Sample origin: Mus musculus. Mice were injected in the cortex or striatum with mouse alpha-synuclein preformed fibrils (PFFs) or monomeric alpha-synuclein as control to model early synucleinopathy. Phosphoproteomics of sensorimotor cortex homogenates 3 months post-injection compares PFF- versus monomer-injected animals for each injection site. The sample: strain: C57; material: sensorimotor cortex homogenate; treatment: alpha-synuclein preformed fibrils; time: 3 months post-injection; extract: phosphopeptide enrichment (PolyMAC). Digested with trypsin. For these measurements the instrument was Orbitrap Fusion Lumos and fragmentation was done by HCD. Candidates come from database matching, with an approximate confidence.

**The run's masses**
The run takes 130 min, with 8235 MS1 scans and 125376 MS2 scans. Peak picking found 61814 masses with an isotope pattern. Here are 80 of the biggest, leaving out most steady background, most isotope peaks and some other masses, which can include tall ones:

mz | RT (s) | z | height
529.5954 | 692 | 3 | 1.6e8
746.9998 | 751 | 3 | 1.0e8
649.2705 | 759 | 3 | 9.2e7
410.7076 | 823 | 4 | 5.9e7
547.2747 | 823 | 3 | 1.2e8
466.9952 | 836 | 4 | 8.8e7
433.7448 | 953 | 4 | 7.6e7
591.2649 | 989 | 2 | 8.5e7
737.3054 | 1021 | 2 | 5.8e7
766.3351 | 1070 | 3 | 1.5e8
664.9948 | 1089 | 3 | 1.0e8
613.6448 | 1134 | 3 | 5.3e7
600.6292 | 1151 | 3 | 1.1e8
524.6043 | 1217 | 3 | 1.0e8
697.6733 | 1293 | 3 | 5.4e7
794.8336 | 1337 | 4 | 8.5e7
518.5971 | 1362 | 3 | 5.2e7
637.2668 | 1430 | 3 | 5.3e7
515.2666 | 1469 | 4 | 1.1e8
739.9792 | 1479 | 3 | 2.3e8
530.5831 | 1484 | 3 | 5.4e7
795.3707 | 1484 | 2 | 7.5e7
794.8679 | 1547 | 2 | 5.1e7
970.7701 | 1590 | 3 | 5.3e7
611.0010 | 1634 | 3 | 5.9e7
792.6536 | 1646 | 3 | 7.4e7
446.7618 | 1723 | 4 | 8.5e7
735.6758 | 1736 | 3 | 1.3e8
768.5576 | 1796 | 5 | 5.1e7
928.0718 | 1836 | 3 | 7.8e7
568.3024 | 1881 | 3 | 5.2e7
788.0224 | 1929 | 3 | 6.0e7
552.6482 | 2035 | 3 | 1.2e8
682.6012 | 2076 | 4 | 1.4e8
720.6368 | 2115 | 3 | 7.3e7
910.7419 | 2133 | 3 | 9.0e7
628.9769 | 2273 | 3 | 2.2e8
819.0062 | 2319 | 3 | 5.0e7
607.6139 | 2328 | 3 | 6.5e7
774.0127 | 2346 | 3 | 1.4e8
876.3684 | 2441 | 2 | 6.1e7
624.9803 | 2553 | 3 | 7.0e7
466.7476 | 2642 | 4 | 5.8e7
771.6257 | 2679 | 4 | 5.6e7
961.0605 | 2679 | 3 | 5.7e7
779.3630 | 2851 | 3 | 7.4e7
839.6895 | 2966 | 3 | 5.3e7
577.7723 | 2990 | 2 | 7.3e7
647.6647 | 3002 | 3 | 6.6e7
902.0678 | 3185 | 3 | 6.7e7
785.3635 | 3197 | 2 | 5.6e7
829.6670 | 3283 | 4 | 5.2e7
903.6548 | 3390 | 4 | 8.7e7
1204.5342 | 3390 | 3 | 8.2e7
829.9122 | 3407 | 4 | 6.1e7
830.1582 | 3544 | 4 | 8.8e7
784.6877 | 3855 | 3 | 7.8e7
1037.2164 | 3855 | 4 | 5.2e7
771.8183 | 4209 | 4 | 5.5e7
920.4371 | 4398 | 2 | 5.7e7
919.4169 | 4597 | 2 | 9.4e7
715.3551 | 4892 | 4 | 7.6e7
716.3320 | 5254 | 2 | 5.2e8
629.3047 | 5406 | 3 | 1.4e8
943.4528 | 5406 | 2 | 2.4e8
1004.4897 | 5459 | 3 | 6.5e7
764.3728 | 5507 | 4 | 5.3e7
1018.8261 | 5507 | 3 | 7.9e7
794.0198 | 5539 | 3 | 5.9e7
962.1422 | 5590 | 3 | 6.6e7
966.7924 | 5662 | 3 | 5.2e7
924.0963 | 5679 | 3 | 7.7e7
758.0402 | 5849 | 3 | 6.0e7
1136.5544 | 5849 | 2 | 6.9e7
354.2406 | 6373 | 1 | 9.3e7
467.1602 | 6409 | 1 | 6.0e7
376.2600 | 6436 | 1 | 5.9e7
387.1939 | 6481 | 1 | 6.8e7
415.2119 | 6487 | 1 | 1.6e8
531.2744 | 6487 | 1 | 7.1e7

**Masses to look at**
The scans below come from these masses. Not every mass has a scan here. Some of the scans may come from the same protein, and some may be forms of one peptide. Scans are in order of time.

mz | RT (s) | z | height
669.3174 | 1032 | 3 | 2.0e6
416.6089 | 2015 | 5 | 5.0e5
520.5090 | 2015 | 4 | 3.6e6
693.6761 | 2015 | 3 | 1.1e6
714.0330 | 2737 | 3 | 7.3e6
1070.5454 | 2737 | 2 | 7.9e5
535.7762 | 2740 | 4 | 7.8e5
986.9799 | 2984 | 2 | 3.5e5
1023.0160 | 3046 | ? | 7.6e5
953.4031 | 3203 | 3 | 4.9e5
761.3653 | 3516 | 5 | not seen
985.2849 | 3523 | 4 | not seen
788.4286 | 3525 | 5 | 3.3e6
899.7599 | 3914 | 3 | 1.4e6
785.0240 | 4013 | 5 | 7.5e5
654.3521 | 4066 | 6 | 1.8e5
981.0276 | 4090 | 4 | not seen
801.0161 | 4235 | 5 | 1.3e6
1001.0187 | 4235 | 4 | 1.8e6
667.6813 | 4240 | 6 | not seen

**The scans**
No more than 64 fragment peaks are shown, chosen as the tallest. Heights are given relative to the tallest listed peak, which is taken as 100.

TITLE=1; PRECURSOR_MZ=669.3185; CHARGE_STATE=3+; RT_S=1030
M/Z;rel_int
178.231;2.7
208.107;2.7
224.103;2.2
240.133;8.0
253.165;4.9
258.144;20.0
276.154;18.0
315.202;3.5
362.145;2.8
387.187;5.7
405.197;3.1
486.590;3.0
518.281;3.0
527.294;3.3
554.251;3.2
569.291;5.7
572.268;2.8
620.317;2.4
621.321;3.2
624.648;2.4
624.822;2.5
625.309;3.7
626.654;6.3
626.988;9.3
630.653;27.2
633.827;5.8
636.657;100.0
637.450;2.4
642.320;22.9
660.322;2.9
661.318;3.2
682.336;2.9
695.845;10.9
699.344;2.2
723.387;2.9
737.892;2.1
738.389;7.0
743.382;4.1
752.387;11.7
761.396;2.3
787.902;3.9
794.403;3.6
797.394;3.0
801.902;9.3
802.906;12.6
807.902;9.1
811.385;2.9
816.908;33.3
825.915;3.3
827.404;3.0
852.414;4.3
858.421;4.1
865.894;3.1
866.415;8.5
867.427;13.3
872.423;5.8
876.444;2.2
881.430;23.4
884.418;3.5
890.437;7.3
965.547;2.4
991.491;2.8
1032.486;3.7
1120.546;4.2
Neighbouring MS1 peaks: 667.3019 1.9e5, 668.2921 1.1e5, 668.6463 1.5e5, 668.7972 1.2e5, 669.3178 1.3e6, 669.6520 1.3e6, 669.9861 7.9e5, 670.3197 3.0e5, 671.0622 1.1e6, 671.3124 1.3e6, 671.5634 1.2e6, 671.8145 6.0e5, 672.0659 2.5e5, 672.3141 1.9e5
ID: IRQEDGQGPRPS(ph)SIEEK
Chance of being right: 55%
Lower-ranked matches: IRQEDGQGPRPSS(ph)IEEK (45%)
The site of the modification is ambiguous.
Peak assignments for the first candidate:
- b2-17, 253.17
- y2-18, 258.14
- y2, 276.15
- y3-18, 387.19
- y3, 405.20
- y4, 518.28
- b4, 527.29
- b10(2+), 569.29
- y12-98(2+), 633.83
- p-98(3+), 636.66
- b5, 642.32
- b13-98(2+), 695.85
- b6, 699.34
- b14-98(2+), 752.39
- b15-98(2+), 816.91
- b7, 827.40
- b15(2+), 865.89
- b8-18, 866.42
- b16-98(2+), 881.43
- b8, 884.42
- b10-17, 1120.55

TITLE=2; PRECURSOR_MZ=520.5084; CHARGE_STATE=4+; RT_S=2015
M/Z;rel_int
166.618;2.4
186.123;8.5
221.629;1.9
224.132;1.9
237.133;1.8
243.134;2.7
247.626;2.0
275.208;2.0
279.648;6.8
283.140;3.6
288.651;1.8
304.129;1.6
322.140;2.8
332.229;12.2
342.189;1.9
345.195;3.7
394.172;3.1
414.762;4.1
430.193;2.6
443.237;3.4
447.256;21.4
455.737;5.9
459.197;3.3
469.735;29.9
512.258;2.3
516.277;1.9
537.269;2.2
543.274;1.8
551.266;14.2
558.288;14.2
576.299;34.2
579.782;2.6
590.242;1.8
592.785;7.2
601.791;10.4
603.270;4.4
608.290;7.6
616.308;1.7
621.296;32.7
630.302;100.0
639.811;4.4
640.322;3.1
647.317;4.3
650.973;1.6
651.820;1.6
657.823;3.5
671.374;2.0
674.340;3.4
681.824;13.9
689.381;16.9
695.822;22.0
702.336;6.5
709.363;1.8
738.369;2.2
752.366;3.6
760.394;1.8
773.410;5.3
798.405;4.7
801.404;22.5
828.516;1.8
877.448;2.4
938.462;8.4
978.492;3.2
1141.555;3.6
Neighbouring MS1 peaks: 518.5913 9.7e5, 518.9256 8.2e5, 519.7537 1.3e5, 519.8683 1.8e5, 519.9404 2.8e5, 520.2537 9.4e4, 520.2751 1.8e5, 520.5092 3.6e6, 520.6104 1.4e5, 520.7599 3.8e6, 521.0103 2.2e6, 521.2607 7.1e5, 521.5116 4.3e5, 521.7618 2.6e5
ID: RGQTC(cam)VVHYTGMLEDGKK
Chance of being right: 99%
Lower-ranked matches: nothing close
Peak assignments:
- y3(2+), 166.62
- internal GK, 186.12
- y4(2+), 224.13
- internal VH, 237.13
- internal LE, 243.13
- y2, 275.21
- y5-18(2+), 279.65
- y5(2+), 288.65
- internal YTG-18, 304.13
- internal YTG, 322.14
- y3, 332.23
- b3, 342.19
- y6(2+), 345.20
- internal EDGK, 430.19
- b4, 443.24
- y4, 447.26
- internal HYTG, 459.20
- b8(2+), 469.74
- b9(2+), 551.27
- y5-18, 558.29
- y5, 576.30
- b10-18(2+), 592.79
- b10(2+), 601.79
- b5, 603.27
- b11-18(2+), 621.30
- b11(2+), 630.30
- y11(2+), 639.81
- y6-18, 671.37
- a6, 674.34
- y6, 689.38
- b12(2+), 695.82
- b6, 702.34
- b13(2+), 752.37
- a7, 773.41
- b7, 801.40
- y8, 877.45
- b8, 938.46
- y9, 978.49
- y10, 1141.56

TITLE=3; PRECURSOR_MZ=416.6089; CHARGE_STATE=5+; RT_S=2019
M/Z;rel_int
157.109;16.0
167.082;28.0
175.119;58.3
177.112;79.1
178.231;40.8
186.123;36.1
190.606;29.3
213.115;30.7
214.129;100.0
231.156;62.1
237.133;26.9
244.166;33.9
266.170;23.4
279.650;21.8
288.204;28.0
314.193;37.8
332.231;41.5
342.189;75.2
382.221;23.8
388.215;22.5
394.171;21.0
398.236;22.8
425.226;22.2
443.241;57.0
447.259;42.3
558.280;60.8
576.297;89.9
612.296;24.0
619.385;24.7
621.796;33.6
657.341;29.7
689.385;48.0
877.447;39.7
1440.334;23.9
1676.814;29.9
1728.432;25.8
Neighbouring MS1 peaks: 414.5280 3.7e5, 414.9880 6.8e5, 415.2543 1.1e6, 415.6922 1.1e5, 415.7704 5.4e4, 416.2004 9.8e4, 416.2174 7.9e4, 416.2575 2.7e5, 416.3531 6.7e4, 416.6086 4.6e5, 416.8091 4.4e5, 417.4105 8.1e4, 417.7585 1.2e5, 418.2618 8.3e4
The same neutral mass as scan 2, at another charge and at about the same time. Recurring here: that scan's b3, b4, y3, y4, y5, y6 and y8.
ID: RGQTC(cam)VVHYTGMLEDGKK
Chance of being right: 90%
Lower-ranked matches: nothing close
Peak assignments:
- internal GK, 186.12
- b4-18(2+), 213.12
- b2, 214.13
- internal VH, 237.13
- y5-18(2+), 279.65
- a3, 314.19
- y3, 332.23
- b3, 342.19
- b4-18, 425.23
- b4, 443.24
- y4, 447.26
- y5-18, 558.28
- y5, 576.30
- b11-17(2+), 621.80
- y6, 689.39
- y8, 877.45

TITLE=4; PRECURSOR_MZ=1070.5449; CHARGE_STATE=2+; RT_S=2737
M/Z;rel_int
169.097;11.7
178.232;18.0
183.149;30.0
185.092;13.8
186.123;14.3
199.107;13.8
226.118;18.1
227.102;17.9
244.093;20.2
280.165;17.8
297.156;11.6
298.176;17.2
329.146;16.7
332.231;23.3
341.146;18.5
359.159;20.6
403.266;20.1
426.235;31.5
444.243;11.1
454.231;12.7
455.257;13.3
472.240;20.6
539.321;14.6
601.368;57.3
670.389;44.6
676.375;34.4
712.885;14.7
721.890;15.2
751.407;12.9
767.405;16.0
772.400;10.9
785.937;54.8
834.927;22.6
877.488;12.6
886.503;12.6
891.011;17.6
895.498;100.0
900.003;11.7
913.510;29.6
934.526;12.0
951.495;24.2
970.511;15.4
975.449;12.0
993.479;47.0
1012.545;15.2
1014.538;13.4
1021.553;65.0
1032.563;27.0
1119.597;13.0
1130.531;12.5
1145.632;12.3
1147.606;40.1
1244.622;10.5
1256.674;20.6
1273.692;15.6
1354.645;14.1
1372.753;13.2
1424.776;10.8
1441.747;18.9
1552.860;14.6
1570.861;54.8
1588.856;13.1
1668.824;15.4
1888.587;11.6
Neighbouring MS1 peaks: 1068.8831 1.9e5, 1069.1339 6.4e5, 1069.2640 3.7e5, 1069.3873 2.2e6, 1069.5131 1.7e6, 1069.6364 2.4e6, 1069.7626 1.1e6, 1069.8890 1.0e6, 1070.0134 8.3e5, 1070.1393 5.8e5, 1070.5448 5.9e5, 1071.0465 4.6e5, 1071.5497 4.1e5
ID: SSSPLPTVQLHPQS(ph)PTAGKK
Chance of being right: 99%
Lower-ranked matches: nothing close
Peak assignments:
- internal SP, 185.09
- internal GK, 186.12
- internal PT, 199.11
- internal PQ, 226.12
- b3-18, 244.09
- internal SPL-18, 280.17
- internal SPL, 298.18
- y3, 332.23
- b4-18, 341.15
- b4, 359.16
- y4, 403.27
- internal PTVQ, 426.24
- a5, 444.24
- b5-18, 454.23
- b5, 472.24
- internal PTVQL, 539.32
- y6, 601.37
- y7-98, 670.39
- internal PTVQLH, 676.38
- b8-18, 751.41
- y15-98(2+), 785.94
- y15(2+), 834.93
- y17-98(2+), 891.01
- y9-98, 895.50
- y18-98(2+), 934.53
- y9-18, 975.45
- y9, 993.48
- p-98(2+), 1021.55
- y10-98, 1032.56
- y10, 1130.53
- y11-98, 1145.63
- b11, 1147.61
- y12-98, 1273.69
- y12-17, 1354.65
- y13-98, 1372.75
- b14-98, 1441.75
- y15-98, 1570.86
- y15, 1668.82

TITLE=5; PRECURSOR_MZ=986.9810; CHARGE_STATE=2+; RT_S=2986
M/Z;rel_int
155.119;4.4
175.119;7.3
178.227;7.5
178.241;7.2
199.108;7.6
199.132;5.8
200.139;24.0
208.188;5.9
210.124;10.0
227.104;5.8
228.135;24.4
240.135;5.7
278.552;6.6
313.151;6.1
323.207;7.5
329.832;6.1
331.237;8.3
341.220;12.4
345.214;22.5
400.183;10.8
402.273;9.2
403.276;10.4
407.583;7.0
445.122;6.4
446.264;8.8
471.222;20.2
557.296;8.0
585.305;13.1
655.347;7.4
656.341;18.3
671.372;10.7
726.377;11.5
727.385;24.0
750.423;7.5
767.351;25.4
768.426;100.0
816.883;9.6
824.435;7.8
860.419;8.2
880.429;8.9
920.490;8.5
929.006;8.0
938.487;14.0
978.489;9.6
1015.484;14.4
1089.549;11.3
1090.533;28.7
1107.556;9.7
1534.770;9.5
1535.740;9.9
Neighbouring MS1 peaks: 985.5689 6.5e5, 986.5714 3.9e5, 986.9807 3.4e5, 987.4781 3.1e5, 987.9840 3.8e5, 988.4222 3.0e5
ID: QVLPSGASHFT(ph)PPQTPTK
Chance of being right: 75%
Lower-ranked matches: QVLPSGAS(ph)HFTPPQTPTK (5%); QVLPS(ph)GASHFTPPQTPTK (5%)
The site of the modification is ambiguous.
Peak assignments for the first candidate:
- internal TP, 199.11
- a2, 200.14
- b2-18, 210.12
- b2, 228.14
- internal PSGA, 313.15
- b3-18, 323.21
- b3, 341.22
- y3, 345.21
- internal PSGAS, 400.18
- y4, 446.26
- y5-17, 557.30
- y6, 671.37
- y7-18, 750.42
- y7, 768.43
- y15(2+), 816.88
- y16-98(2+), 824.44
- b9-17, 860.42
- b11-98, 1107.56
- y15-98, 1534.77

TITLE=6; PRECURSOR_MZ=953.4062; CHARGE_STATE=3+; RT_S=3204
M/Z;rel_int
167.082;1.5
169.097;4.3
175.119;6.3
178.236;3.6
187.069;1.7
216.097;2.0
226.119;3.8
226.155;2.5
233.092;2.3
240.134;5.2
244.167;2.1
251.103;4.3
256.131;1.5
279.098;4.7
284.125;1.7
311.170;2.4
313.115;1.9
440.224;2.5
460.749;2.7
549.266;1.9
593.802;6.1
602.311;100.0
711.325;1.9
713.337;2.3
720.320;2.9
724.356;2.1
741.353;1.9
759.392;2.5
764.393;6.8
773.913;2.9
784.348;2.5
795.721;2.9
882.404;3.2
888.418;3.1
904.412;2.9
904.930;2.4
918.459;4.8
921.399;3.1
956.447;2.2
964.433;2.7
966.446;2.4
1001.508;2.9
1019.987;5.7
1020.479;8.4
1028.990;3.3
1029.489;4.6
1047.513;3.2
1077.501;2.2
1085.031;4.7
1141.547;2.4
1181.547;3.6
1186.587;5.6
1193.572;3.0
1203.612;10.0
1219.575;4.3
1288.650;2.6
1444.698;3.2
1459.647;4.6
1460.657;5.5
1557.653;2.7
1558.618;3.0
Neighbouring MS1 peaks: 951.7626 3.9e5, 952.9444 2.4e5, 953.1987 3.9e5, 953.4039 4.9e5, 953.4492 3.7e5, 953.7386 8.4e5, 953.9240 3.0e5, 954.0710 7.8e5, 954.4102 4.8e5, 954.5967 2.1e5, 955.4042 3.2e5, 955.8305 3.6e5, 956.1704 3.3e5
ID: YDS(ph)QLS(ph)SNEEKVDPGERPESYLR
Chance of being right: 25%
Lower-ranked matches: YDS(ph)QLSS(ph)NEEKVDPGERPESYLR (20%); YDSQLS(ph)S(ph)NEEKVDPGERPESYLR (15%)
The site of the modification is ambiguous.
Peak assignments for the first candidate:
- y1, 175.12
- internal GE, 187.07
- a2, 251.10
- b2, 279.10
- internal PGE, 284.13
- internal PGER, 440.22
- y7(2+), 460.75
- y10-17(2+), 593.80
- y10(2+), 602.31
- y6, 764.39
- y10-17, 1186.59
- y10, 1203.61

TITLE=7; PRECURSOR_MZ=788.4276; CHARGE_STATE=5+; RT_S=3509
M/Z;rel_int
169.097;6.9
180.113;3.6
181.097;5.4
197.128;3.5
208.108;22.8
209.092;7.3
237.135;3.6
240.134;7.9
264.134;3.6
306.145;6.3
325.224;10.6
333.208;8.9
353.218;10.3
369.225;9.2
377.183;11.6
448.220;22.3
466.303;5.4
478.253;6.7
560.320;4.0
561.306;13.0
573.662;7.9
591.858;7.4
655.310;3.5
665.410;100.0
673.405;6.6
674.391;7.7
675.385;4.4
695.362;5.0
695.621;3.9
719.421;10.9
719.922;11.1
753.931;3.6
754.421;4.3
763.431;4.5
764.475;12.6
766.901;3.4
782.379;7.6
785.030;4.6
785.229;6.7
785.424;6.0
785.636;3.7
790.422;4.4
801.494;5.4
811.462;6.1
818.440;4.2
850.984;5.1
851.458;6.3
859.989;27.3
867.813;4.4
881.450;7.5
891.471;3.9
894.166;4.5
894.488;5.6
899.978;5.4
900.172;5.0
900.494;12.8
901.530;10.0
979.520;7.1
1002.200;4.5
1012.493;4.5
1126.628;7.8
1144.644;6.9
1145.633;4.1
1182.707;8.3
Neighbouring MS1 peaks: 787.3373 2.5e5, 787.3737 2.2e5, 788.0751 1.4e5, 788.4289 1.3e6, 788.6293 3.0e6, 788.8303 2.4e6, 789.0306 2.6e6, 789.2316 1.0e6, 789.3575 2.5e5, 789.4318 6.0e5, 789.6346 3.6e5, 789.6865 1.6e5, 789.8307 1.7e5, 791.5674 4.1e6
ID: QPPAALIKPASSPPSQSASPVKPPS(ph)PGTPALHVPAKPPR
Chance of being right: 20%
Lower-ranked matches: QPPAALIKPASS(ph)PPSQSASPVKPPSPGTPALHVPAKPPR (15%); QPPAALIKPASSPPSQSAS(ph)PVKPPSPGTPALHVPAKPPR (15%)
The site of the modification is ambiguous.
Peak assignments for the first candidate:
- internal PA, 169.10
- internal PV, 197.13
- b2-18, 208.11
- b2-17, 209.09
- internal HV, 237.14
- internal PAA, 240.13
- b3-17, 306.15
- internal PVK, 325.22
- y6(2+), 333.21
- internal PAAL, 353.22
- y3, 369.23
- b4-17, 377.18
- b5-17, 448.22
- internal PAALI, 466.30
- b6-18, 560.32
- b6-17, 561.31
- y11(2+), 591.86
- y6, 665.41
- b7-18, 673.41
- b7-17, 674.39
- y14(2+), 719.42
- y14(2+)+i, 719.92
- y15-98(2+), 753.93
- y7, 764.48
- p-17(5+), 785.03
- p-17(5+)+i, 785.23
- p-17(5+)+2i, 785.42
- b8-18, 801.49
- y17-98(2+), 850.98
- y16(2+), 851.46
- y17-17(2+), 891.47
- y17(2+), 899.98
- y8, 901.53
- b12-17, 1144.64
- y11, 1182.71

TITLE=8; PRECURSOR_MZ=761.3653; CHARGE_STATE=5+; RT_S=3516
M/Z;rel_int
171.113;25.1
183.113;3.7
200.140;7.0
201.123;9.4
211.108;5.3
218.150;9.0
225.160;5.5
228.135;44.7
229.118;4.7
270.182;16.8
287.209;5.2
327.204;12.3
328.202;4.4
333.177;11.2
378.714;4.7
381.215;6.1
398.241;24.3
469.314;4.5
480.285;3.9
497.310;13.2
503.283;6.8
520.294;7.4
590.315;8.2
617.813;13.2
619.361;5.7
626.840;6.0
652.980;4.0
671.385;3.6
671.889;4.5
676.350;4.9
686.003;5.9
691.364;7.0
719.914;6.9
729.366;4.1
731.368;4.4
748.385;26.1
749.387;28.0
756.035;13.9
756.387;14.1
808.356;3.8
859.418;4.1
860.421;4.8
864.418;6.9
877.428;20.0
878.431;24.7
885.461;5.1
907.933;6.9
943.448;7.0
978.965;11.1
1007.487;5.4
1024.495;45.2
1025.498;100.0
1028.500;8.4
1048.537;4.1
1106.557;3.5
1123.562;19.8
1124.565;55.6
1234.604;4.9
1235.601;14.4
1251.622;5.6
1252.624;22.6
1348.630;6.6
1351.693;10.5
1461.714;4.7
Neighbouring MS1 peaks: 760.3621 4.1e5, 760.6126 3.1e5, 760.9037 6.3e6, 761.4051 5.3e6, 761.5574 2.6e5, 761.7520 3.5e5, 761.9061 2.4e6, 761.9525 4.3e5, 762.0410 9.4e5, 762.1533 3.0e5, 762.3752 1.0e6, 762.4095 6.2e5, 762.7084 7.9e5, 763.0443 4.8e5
ID: no peptide assigned

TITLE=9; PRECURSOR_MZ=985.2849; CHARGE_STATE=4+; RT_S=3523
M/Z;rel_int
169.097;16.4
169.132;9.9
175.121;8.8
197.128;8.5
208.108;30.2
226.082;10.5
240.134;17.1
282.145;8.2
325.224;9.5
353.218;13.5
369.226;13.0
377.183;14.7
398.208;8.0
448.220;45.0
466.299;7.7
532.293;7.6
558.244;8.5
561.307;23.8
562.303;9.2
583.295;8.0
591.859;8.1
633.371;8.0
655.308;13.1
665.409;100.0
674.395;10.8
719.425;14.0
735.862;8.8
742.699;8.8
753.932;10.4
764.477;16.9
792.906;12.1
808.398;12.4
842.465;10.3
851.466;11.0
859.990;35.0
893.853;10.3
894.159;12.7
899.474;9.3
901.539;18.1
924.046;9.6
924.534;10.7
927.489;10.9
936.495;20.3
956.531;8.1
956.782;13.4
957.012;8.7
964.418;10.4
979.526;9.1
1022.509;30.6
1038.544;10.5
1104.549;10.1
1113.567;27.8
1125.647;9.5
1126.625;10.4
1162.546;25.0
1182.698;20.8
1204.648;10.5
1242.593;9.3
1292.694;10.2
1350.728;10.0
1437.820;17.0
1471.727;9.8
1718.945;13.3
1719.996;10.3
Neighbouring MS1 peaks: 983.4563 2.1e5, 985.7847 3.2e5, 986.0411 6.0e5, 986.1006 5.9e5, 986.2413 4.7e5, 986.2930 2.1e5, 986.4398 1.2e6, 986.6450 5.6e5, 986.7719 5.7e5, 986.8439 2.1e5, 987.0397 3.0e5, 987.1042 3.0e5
ID: QPPAALIKPASS(ph)PPSQSASPVKPPSPGTPALHVPAKPPR
Chance of being right: 45%
Lower-ranked matches: QPPAALIKPASSPPSQSAS(ph)PVKPPSPGTPALHVPAKPPR (25%); QPPAALIKPAS(ph)SPPSQSASPVKPPSPGTPALHVPAKPPR (10%); QPPAALIKPASSPPSQS(ph)ASPVKPPSPGTPALHVPAKPPR (5%)
The site of the modification is ambiguous.
Peak assignments for the first candidate:
- internal PA, 169.10
- internal PV-28, 169.13
- y1, 175.12
- internal PV, 197.13
- b2-18, 208.11
- internal PAA, 240.13
- internal PPS, 282.15
- internal PVK, 325.22
- internal PAAL, 353.22
- y3, 369.23
- b4-17, 377.18
- b5-17, 448.22
- b6-17, 561.31
- y11(2+), 591.86
- y12-18(2+), 633.37
- y6, 665.41
- b7-17, 674.40
- y14(2+), 719.43
- y15-18(2+), 753.93
- y7, 764.48
- y17-17(2+), 851.47
- y17(2+), 859.99
- b19-98(2+), 899.47
- y8, 901.54
- y18(2+), 924.05
- y11, 1182.70
- y14, 1437.82
- y17, 1718.95

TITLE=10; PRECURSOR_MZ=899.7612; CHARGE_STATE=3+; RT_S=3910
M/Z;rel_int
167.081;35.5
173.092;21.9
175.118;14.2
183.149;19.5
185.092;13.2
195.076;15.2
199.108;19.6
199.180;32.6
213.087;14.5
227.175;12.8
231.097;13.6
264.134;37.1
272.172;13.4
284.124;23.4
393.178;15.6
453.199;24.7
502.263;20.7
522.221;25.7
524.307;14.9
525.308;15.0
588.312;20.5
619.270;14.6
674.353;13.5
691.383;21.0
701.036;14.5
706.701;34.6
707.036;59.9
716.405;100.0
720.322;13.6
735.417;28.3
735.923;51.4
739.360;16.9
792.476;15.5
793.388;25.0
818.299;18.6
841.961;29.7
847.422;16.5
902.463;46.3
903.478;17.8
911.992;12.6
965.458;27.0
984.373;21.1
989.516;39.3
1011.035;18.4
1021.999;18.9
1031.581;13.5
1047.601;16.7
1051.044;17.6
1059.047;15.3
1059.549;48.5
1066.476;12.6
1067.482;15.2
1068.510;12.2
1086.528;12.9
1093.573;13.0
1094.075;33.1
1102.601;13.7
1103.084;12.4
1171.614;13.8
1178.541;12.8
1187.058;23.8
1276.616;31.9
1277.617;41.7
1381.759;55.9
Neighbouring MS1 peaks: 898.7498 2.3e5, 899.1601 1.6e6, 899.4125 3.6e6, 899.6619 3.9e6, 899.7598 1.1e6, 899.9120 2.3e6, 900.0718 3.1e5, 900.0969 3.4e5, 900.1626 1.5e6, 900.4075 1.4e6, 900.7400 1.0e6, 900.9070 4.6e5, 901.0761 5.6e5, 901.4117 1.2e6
ID: LINSELGS(ph)PSRADPLSADYQPETR via the M+1 peak
Chance of being right: 30%
Lower-ranked matches: LINS(ph)ELGSPSRADPLSADYQPETR via the M+1 peak (10%); LINSELGSPS(ph)RADPLSADYQPETR via the M+1 peak (10%)
The site of the modification is ambiguous.
Peak assignments for the first candidate:
- y1, 175.12
- a2, 199.18
- b2, 227.18
- y4, 502.26
- y6, 793.39
- y9, 1066.48
- y9+i, 1067.48
- y21(2+), 1178.54
- y11, 1276.62
- y11+i, 1277.62

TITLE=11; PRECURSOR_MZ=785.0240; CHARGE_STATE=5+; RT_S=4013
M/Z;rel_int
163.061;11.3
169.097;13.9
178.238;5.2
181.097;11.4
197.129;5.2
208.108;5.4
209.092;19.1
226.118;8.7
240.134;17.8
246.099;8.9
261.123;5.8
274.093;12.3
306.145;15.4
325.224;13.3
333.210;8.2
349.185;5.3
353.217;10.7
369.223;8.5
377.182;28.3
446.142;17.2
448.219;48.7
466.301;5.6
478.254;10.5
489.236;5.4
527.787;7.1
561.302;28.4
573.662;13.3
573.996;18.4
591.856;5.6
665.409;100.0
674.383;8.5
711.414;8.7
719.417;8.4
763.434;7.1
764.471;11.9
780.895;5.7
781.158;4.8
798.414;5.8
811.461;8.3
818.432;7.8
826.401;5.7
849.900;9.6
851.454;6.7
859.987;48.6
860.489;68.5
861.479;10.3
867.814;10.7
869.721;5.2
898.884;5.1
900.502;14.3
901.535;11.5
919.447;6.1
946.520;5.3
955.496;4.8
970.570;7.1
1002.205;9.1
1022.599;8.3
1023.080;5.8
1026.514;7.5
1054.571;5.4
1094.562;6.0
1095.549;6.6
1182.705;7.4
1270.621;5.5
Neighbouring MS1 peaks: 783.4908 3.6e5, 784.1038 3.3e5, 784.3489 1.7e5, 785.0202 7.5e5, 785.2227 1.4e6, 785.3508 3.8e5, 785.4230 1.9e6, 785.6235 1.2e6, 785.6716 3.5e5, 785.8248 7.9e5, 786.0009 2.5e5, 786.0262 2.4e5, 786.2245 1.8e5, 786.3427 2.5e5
ID: (pyro)-QPPAALIKPASS(ph)PPSQSASPVKPPSPGTPALHVPAKPPR
Chance of being right: 50%
Lower-ranked matches: (pyro)-QPPAALIKPASSPPSQSAS(ph)PVKPPSPGTPALHVPAKPPR (20%); (pyro)-QPPAALIKPAS(ph)SPPSQSASPVKPPSPGTPALHVPAKPPR (10%)
The site of the modification is ambiguous.
Peak assignments for the first candidate:
- internal PA, 169.10
- a2, 181.10
- internal PV, 197.13
- b2, 209.09
- internal PAA, 240.13
- b3, 306.15
- internal PVK, 325.22
- y6(2+), 333.21
- a4, 349.19
- internal PAAL, 353.22
- y3, 369.22
- b4, 377.18
- b5, 448.22
- internal PAALI, 466.30
- b6, 561.30
- y17(3+), 573.66
- y17(3+)+i, 574.00
- y11(2+), 591.86
- y6, 665.41
- b7, 674.38
- y14(2+), 719.42
- y23(3+), 763.43
- y7, 764.47
- y16(2+), 811.46
- y17(2+), 859.99
- y17(2+)+i, 860.49
- y8, 901.54
- y28(3+), 955.50
- b10, 970.57
- y11, 1182.71

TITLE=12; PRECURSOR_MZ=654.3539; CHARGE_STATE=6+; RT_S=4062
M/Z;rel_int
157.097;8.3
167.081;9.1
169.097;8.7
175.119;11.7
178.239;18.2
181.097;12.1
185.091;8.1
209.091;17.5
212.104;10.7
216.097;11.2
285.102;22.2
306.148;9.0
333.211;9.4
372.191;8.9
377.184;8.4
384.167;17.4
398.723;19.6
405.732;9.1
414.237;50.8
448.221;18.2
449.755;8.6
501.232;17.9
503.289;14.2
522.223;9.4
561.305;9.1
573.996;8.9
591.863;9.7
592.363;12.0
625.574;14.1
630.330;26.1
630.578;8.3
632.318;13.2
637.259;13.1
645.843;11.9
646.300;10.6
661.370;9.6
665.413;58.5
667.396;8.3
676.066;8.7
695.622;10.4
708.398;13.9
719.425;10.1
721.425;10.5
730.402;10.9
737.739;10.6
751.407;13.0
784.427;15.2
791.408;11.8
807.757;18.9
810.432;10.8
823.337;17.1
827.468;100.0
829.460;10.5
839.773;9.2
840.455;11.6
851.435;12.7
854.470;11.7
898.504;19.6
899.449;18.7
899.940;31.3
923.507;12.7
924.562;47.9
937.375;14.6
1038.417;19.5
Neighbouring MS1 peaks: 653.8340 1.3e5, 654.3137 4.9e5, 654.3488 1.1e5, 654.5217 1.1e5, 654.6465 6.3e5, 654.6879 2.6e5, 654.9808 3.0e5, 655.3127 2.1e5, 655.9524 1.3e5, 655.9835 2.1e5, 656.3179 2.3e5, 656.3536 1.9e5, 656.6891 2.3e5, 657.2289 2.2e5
ID: (pyro)-QPPAALIKPASS(ph)PPSQSASPVKPPSPGTPALHVPAKPPR
Chance of being right: 30%
Lower-ranked matches: (pyro)-QPPAALIKPASSPPSQSAS(ph)PVKPPSPGTPALHVPAKPPR (15%); (pyro)-QPPAALIKPAS(ph)SPPSQSASPVKPPSPGTPALHVPAKPPR (5%); (pyro)-QPPAALIKPASSPPSQSASPVKPPS(ph)PGTPALHVPAKPPR (5%)
The site of the modification is ambiguous.
Peak assignments for the first candidate:
- y1, 175.12
- a2, 181.10
- b2, 209.09
- b3, 306.15
- y6(2+), 333.21
- b4, 377.18
- b5, 448.22
- b6, 561.31
- y11(2+), 591.86
- y11(2+)+i, 592.36
- y6, 665.41
- y14(2+), 719.43

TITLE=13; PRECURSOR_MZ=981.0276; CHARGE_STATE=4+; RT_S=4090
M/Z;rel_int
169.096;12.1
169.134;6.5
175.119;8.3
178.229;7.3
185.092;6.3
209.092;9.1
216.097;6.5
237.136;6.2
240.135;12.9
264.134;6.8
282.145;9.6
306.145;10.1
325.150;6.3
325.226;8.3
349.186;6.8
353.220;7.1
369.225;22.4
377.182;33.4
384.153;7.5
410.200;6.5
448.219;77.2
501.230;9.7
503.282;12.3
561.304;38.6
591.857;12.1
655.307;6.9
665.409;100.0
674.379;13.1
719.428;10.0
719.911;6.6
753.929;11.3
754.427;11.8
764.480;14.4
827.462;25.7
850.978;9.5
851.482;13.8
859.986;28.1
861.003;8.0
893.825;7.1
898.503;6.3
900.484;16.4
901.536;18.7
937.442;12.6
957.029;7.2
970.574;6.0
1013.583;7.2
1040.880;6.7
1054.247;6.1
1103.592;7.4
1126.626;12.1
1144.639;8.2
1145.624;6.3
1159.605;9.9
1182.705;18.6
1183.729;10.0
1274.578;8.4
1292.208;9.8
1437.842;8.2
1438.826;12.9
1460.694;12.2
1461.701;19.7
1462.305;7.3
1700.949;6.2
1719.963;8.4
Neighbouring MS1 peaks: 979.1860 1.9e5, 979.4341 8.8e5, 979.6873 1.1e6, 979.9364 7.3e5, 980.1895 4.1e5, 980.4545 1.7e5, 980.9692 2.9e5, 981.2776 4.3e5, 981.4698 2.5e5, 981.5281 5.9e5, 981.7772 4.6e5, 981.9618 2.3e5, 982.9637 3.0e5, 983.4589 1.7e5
ID: (pyro)-QPPAALIKPASSPPSQSASPVKPPS(ph)PGTPALHVPAKPPR
Chance of being right: 55%
Lower-ranked matches: (pyro)-QPPAALIKPASSPPSQSAS(ph)PVKPPSPGTPALHVPAKPPR (15%); (pyro)-QPPAALIKPASS(ph)PPSQSASPVKPPSPGTPALHVPAKPPR (5%)
The site of the modification is ambiguous.
Peak assignments for the first candidate:
- internal PA, 169.10
- y1, 175.12
- internal SP, 185.09
- b2, 209.09
- internal SQ, 216.10
- internal HV, 237.14
- internal PAA, 240.14
- internal SPP-18, 264.13
- internal SPP, 282.15
- b3, 306.15
- internal PVK, 325.23
- a4, 349.19
- internal PAAL, 353.22
- y3, 369.23
- b4, 377.18
- internal PPSQ, 410.20
- b5, 448.22
- b6, 561.30
- y11(2+), 591.86
- y6, 665.41
- b7, 674.38
- y14(2+), 719.43
- y15-98(2+), 753.93
- y15-98(2+)+i, 754.43
- y7, 764.48
- y17-98(2+), 850.98
- y17-98(2+)+i, 851.48
- y8, 901.54
- b10, 970.57
- b12-18, 1126.63
- b12, 1144.64
- y11, 1182.71
- y14, 1437.84
- y17-98, 1700.95

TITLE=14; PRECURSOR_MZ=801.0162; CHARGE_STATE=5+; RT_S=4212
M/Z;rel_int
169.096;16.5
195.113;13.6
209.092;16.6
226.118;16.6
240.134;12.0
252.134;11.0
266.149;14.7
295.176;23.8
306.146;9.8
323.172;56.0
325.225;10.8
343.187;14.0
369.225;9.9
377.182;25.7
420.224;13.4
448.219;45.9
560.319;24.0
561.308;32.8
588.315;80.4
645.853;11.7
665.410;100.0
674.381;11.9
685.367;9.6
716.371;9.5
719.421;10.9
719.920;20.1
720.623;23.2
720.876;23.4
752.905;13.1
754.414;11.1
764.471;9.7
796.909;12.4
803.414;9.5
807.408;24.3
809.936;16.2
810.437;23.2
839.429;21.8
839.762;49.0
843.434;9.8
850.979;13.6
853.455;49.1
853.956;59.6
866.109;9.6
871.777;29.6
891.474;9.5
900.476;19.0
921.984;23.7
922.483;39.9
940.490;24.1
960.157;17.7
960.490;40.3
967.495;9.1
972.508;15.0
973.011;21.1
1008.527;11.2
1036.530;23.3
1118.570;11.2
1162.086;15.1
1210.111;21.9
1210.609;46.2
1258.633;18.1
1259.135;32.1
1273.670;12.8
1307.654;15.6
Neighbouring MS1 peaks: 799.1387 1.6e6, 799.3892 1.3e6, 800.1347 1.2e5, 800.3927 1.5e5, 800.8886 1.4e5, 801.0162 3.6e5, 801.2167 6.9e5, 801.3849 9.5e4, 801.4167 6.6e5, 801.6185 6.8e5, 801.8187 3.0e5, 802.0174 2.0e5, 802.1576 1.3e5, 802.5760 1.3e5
ID: (pyro)-QPPAALIKPASS(ph)PPSQSASPVKPPS(ph)PGTPALHVPAKPPR
Chance of being right: 40%
Lower-ranked matches: (pyro)-QPPAALIKPASSPPSQSAS(ph)PVKPPS(ph)PGTPALHVPAKPPR (10%); (pyro)-QPPAALIKPAS(ph)SPPSQSASPVKPPS(ph)PGTPALHVPAKPPR (10%); (pyro)-QPPAALIKPASS(ph)PPSQSASPVKPPSPGT(ph)PALHVPAKPPR (5%)
The site of the modification is ambiguous.
Peak assignments for the first candidate:
- b2, 209.09
- internal PAA, 240.13
- internal PPA, 266.15
- b3, 306.15
- internal PVK, 325.23
- y3, 369.23
- b4, 377.18
- a5, 420.22
- b5, 448.22
- b6, 561.31
- y6, 665.41
- b7, 674.38
- y14(2+), 719.42
- y7, 764.47
- y17-98(2+), 850.98

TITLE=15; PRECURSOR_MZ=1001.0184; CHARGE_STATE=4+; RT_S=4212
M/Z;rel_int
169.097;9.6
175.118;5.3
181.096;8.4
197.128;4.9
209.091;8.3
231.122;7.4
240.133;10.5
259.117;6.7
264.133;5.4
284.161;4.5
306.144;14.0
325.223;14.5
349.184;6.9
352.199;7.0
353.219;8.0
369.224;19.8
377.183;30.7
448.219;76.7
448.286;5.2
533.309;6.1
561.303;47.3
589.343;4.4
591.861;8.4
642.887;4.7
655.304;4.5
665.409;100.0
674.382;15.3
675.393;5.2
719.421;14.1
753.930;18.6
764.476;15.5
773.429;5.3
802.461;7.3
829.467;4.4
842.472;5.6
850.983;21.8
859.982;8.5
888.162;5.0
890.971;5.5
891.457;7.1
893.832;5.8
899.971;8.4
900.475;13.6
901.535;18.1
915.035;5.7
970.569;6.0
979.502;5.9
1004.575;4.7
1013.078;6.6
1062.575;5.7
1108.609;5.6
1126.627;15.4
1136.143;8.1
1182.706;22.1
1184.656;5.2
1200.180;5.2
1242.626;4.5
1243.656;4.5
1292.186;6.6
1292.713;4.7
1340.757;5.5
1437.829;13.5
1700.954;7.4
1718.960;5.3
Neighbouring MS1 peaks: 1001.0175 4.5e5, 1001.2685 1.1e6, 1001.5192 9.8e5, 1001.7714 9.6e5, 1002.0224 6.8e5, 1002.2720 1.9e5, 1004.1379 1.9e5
ID: (pyro)-QPPAALIKPASS(ph)PPSQSASPVKPPS(ph)PGTPALHVPAKPPR
Chance of being right: 55%
Lower-ranked matches: (pyro)-QPPAALIKPAS(ph)SPPSQSASPVKPPS(ph)PGTPALHVPAKPPR (15%); (pyro)-QPPAALIKPASSPPSQSAS(ph)PVKPPS(ph)PGTPALHVPAKPPR (15%)
The site of the modification is ambiguous.
Peak assignments for the first candidate:
- internal PA, 169.10
- y1, 175.12
- a2, 181.10
- internal PV, 197.13
- b2, 209.09
- internal PAA, 240.13
- internal SPV, 284.16
- b3, 306.14
- internal PVK, 325.22
- a4, 349.18
- y3-17, 352.20
- internal PAAL, 353.22
- y3, 369.22
- b4, 377.18
- b5, 448.22
- a6, 533.31
- b6, 561.30
- y11(2+), 591.86
- y6, 665.41
- b7, 674.38
- y14(2+), 719.42
- y15-98(2+), 753.93
- y7, 764.48
- y16-98(2+), 802.46
- y17-98(2+), 850.98
- b19-98(2+), 890.97
- y17-17(2+), 891.46
- y17(2+), 899.97
- y17(2+)+i, 900.48
- y8, 901.54
- y18-98(2+), 915.04
- b10, 970.57
- y20-98(2+), 1013.08
- b12-98, 1126.63
- y11, 1182.71
- y25(2+), 1292.19
- y14, 1437.83
- y17-98, 1700.95

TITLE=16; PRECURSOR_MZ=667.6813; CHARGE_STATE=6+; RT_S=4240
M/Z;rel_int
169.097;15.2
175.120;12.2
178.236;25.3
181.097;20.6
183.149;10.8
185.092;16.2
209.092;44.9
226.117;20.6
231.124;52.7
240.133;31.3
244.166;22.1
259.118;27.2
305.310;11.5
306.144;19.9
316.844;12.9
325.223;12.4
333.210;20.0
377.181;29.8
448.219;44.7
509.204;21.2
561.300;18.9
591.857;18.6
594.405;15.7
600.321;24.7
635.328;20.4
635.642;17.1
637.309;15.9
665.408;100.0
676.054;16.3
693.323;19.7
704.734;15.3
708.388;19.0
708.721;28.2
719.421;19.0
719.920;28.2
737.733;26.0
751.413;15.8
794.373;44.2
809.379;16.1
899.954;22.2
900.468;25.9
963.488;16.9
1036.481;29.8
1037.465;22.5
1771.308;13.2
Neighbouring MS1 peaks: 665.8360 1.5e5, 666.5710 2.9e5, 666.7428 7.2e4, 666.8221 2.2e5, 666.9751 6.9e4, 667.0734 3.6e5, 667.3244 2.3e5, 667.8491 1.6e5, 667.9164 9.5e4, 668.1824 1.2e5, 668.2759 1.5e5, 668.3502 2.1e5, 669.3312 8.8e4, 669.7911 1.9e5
ID: (pyro)-QPPAALIKPASS(ph)PPSQSASPVKPPS(ph)PGTPALHVPAKPPR
Chance of being right: 30%
Lower-ranked matches: (pyro)-QPPAALIKPASS(ph)PPSQSAS(ph)PVKPPSPGTPALHVPAKPPR (15%); (pyro)-QPPAALIKPASSPPSQSAS(ph)PVKPPS(ph)PGTPALHVPAKPPR (10%); (pyro)-QPPAALIKPAS(ph)SPPSQSASPVKPPS(ph)PGTPALHVPAKPPR (5%)
The site of the modification is ambiguous.
Peak assignments for the first candidate:
- y1, 175.12
- a2, 181.10
- b2, 209.09
- internal PAA, 240.13
- b3, 306.14
- internal PVK, 325.22
- y6(2+), 333.21
- b4, 377.18
- b5, 448.22
- b6, 561.30
- y11(2+), 591.86
- y17(3+), 600.32
- y6, 665.41
- y20(3+), 708.39
- y20(3+)+i, 708.72
- y14(2+), 719.42
- y14(2+)+i, 719.92

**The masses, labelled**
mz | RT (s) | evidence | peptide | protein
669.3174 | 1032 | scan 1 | IRQEDGQGPRPS(ph)SIEEK (site uncertain) | Caskin1
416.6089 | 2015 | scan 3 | RGQTC(cam)VVHYTGMLEDGKK | Fkbp1a
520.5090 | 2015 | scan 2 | RGQTC(cam)VVHYTGMLEDGKK | Fkbp1a
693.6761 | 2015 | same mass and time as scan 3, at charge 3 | RGQTC(cam)VVHYTGMLEDGKK | Fkbp1a
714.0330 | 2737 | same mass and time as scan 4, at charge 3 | SSSPLPTVQLHPQS(ph)PTAGKK | Pcdh7
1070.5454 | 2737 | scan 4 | SSSPLPTVQLHPQS(ph)PTAGKK | Pcdh7
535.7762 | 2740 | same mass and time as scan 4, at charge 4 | SSSPLPTVQLHPQS(ph)PTAGKK | Pcdh7
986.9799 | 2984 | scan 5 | QVLPSGASHFT(ph)PPQTPTK (site uncertain) | Caskin1
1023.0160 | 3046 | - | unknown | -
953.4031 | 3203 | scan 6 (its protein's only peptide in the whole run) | YDS(ph)QLS(ph)SNEEKVDPGERPESYLR (only a guess) | Slc39a6, if the peptide is right (rests on one peptide)
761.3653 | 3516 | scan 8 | unknown | -
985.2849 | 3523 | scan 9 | QPPAALIKPASS(ph)PPSQSASPVKPPSPGTPALHVPAKPPR (site uncertain) | Caskin1
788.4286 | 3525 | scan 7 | QPPAALIKPASSPPSQSASPVKPPS(ph)PGTPALHVPAKPPR (only a guess) | Caskin1, if the peptide is right
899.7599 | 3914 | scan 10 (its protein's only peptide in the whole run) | LINSELGS(ph)PSRADPLSADYQPETR via the M+1 peak (only a guess) | Hgsnat, if the peptide is right (rests on one peptide)
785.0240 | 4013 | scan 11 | (pyro)-QPPAALIKPASS(ph)PPSQSASPVKPPSPGTPALHVPAKPPR (only a guess) | Caskin1, if the peptide is right
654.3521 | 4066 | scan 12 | (pyro)-QPPAALIKPASS(ph)PPSQSASPVKPPSPGTPALHVPAKPPR (only a guess) | Caskin1, if the peptide is right
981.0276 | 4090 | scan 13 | (pyro)-QPPAALIKPASSPPSQSASPVKPPS(ph)PGTPALHVPAKPPR (uncertain) | Caskin1, if the peptide is right
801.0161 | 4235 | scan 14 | (pyro)-QPPAALIKPASS(ph)PPSQSASPVKPPS(ph)PGTPALHVPAKPPR (only a guess) | Caskin1, if the peptide is right
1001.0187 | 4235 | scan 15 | (pyro)-QPPAALIKPASS(ph)PPSQSASPVKPPS(ph)PGTPALHVPAKPPR (site uncertain) | Caskin1
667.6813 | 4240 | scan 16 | (pyro)-QPPAALIKPASS(ph)PPSQSASPVKPPS(ph)PGTPALHVPAKPPR (only a guess) | Caskin1, if the peptide is right

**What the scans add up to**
- Scans 1, 5, 9 and 15: 3 peptides of Caskin-1 (Caskin1, Q6P9K8). These scans cover residues 769-786, 1308-1346 and 1390-1406 of its 1431 residues. Scans 7, 11, 12, 13, 14 and 16 may belong here too.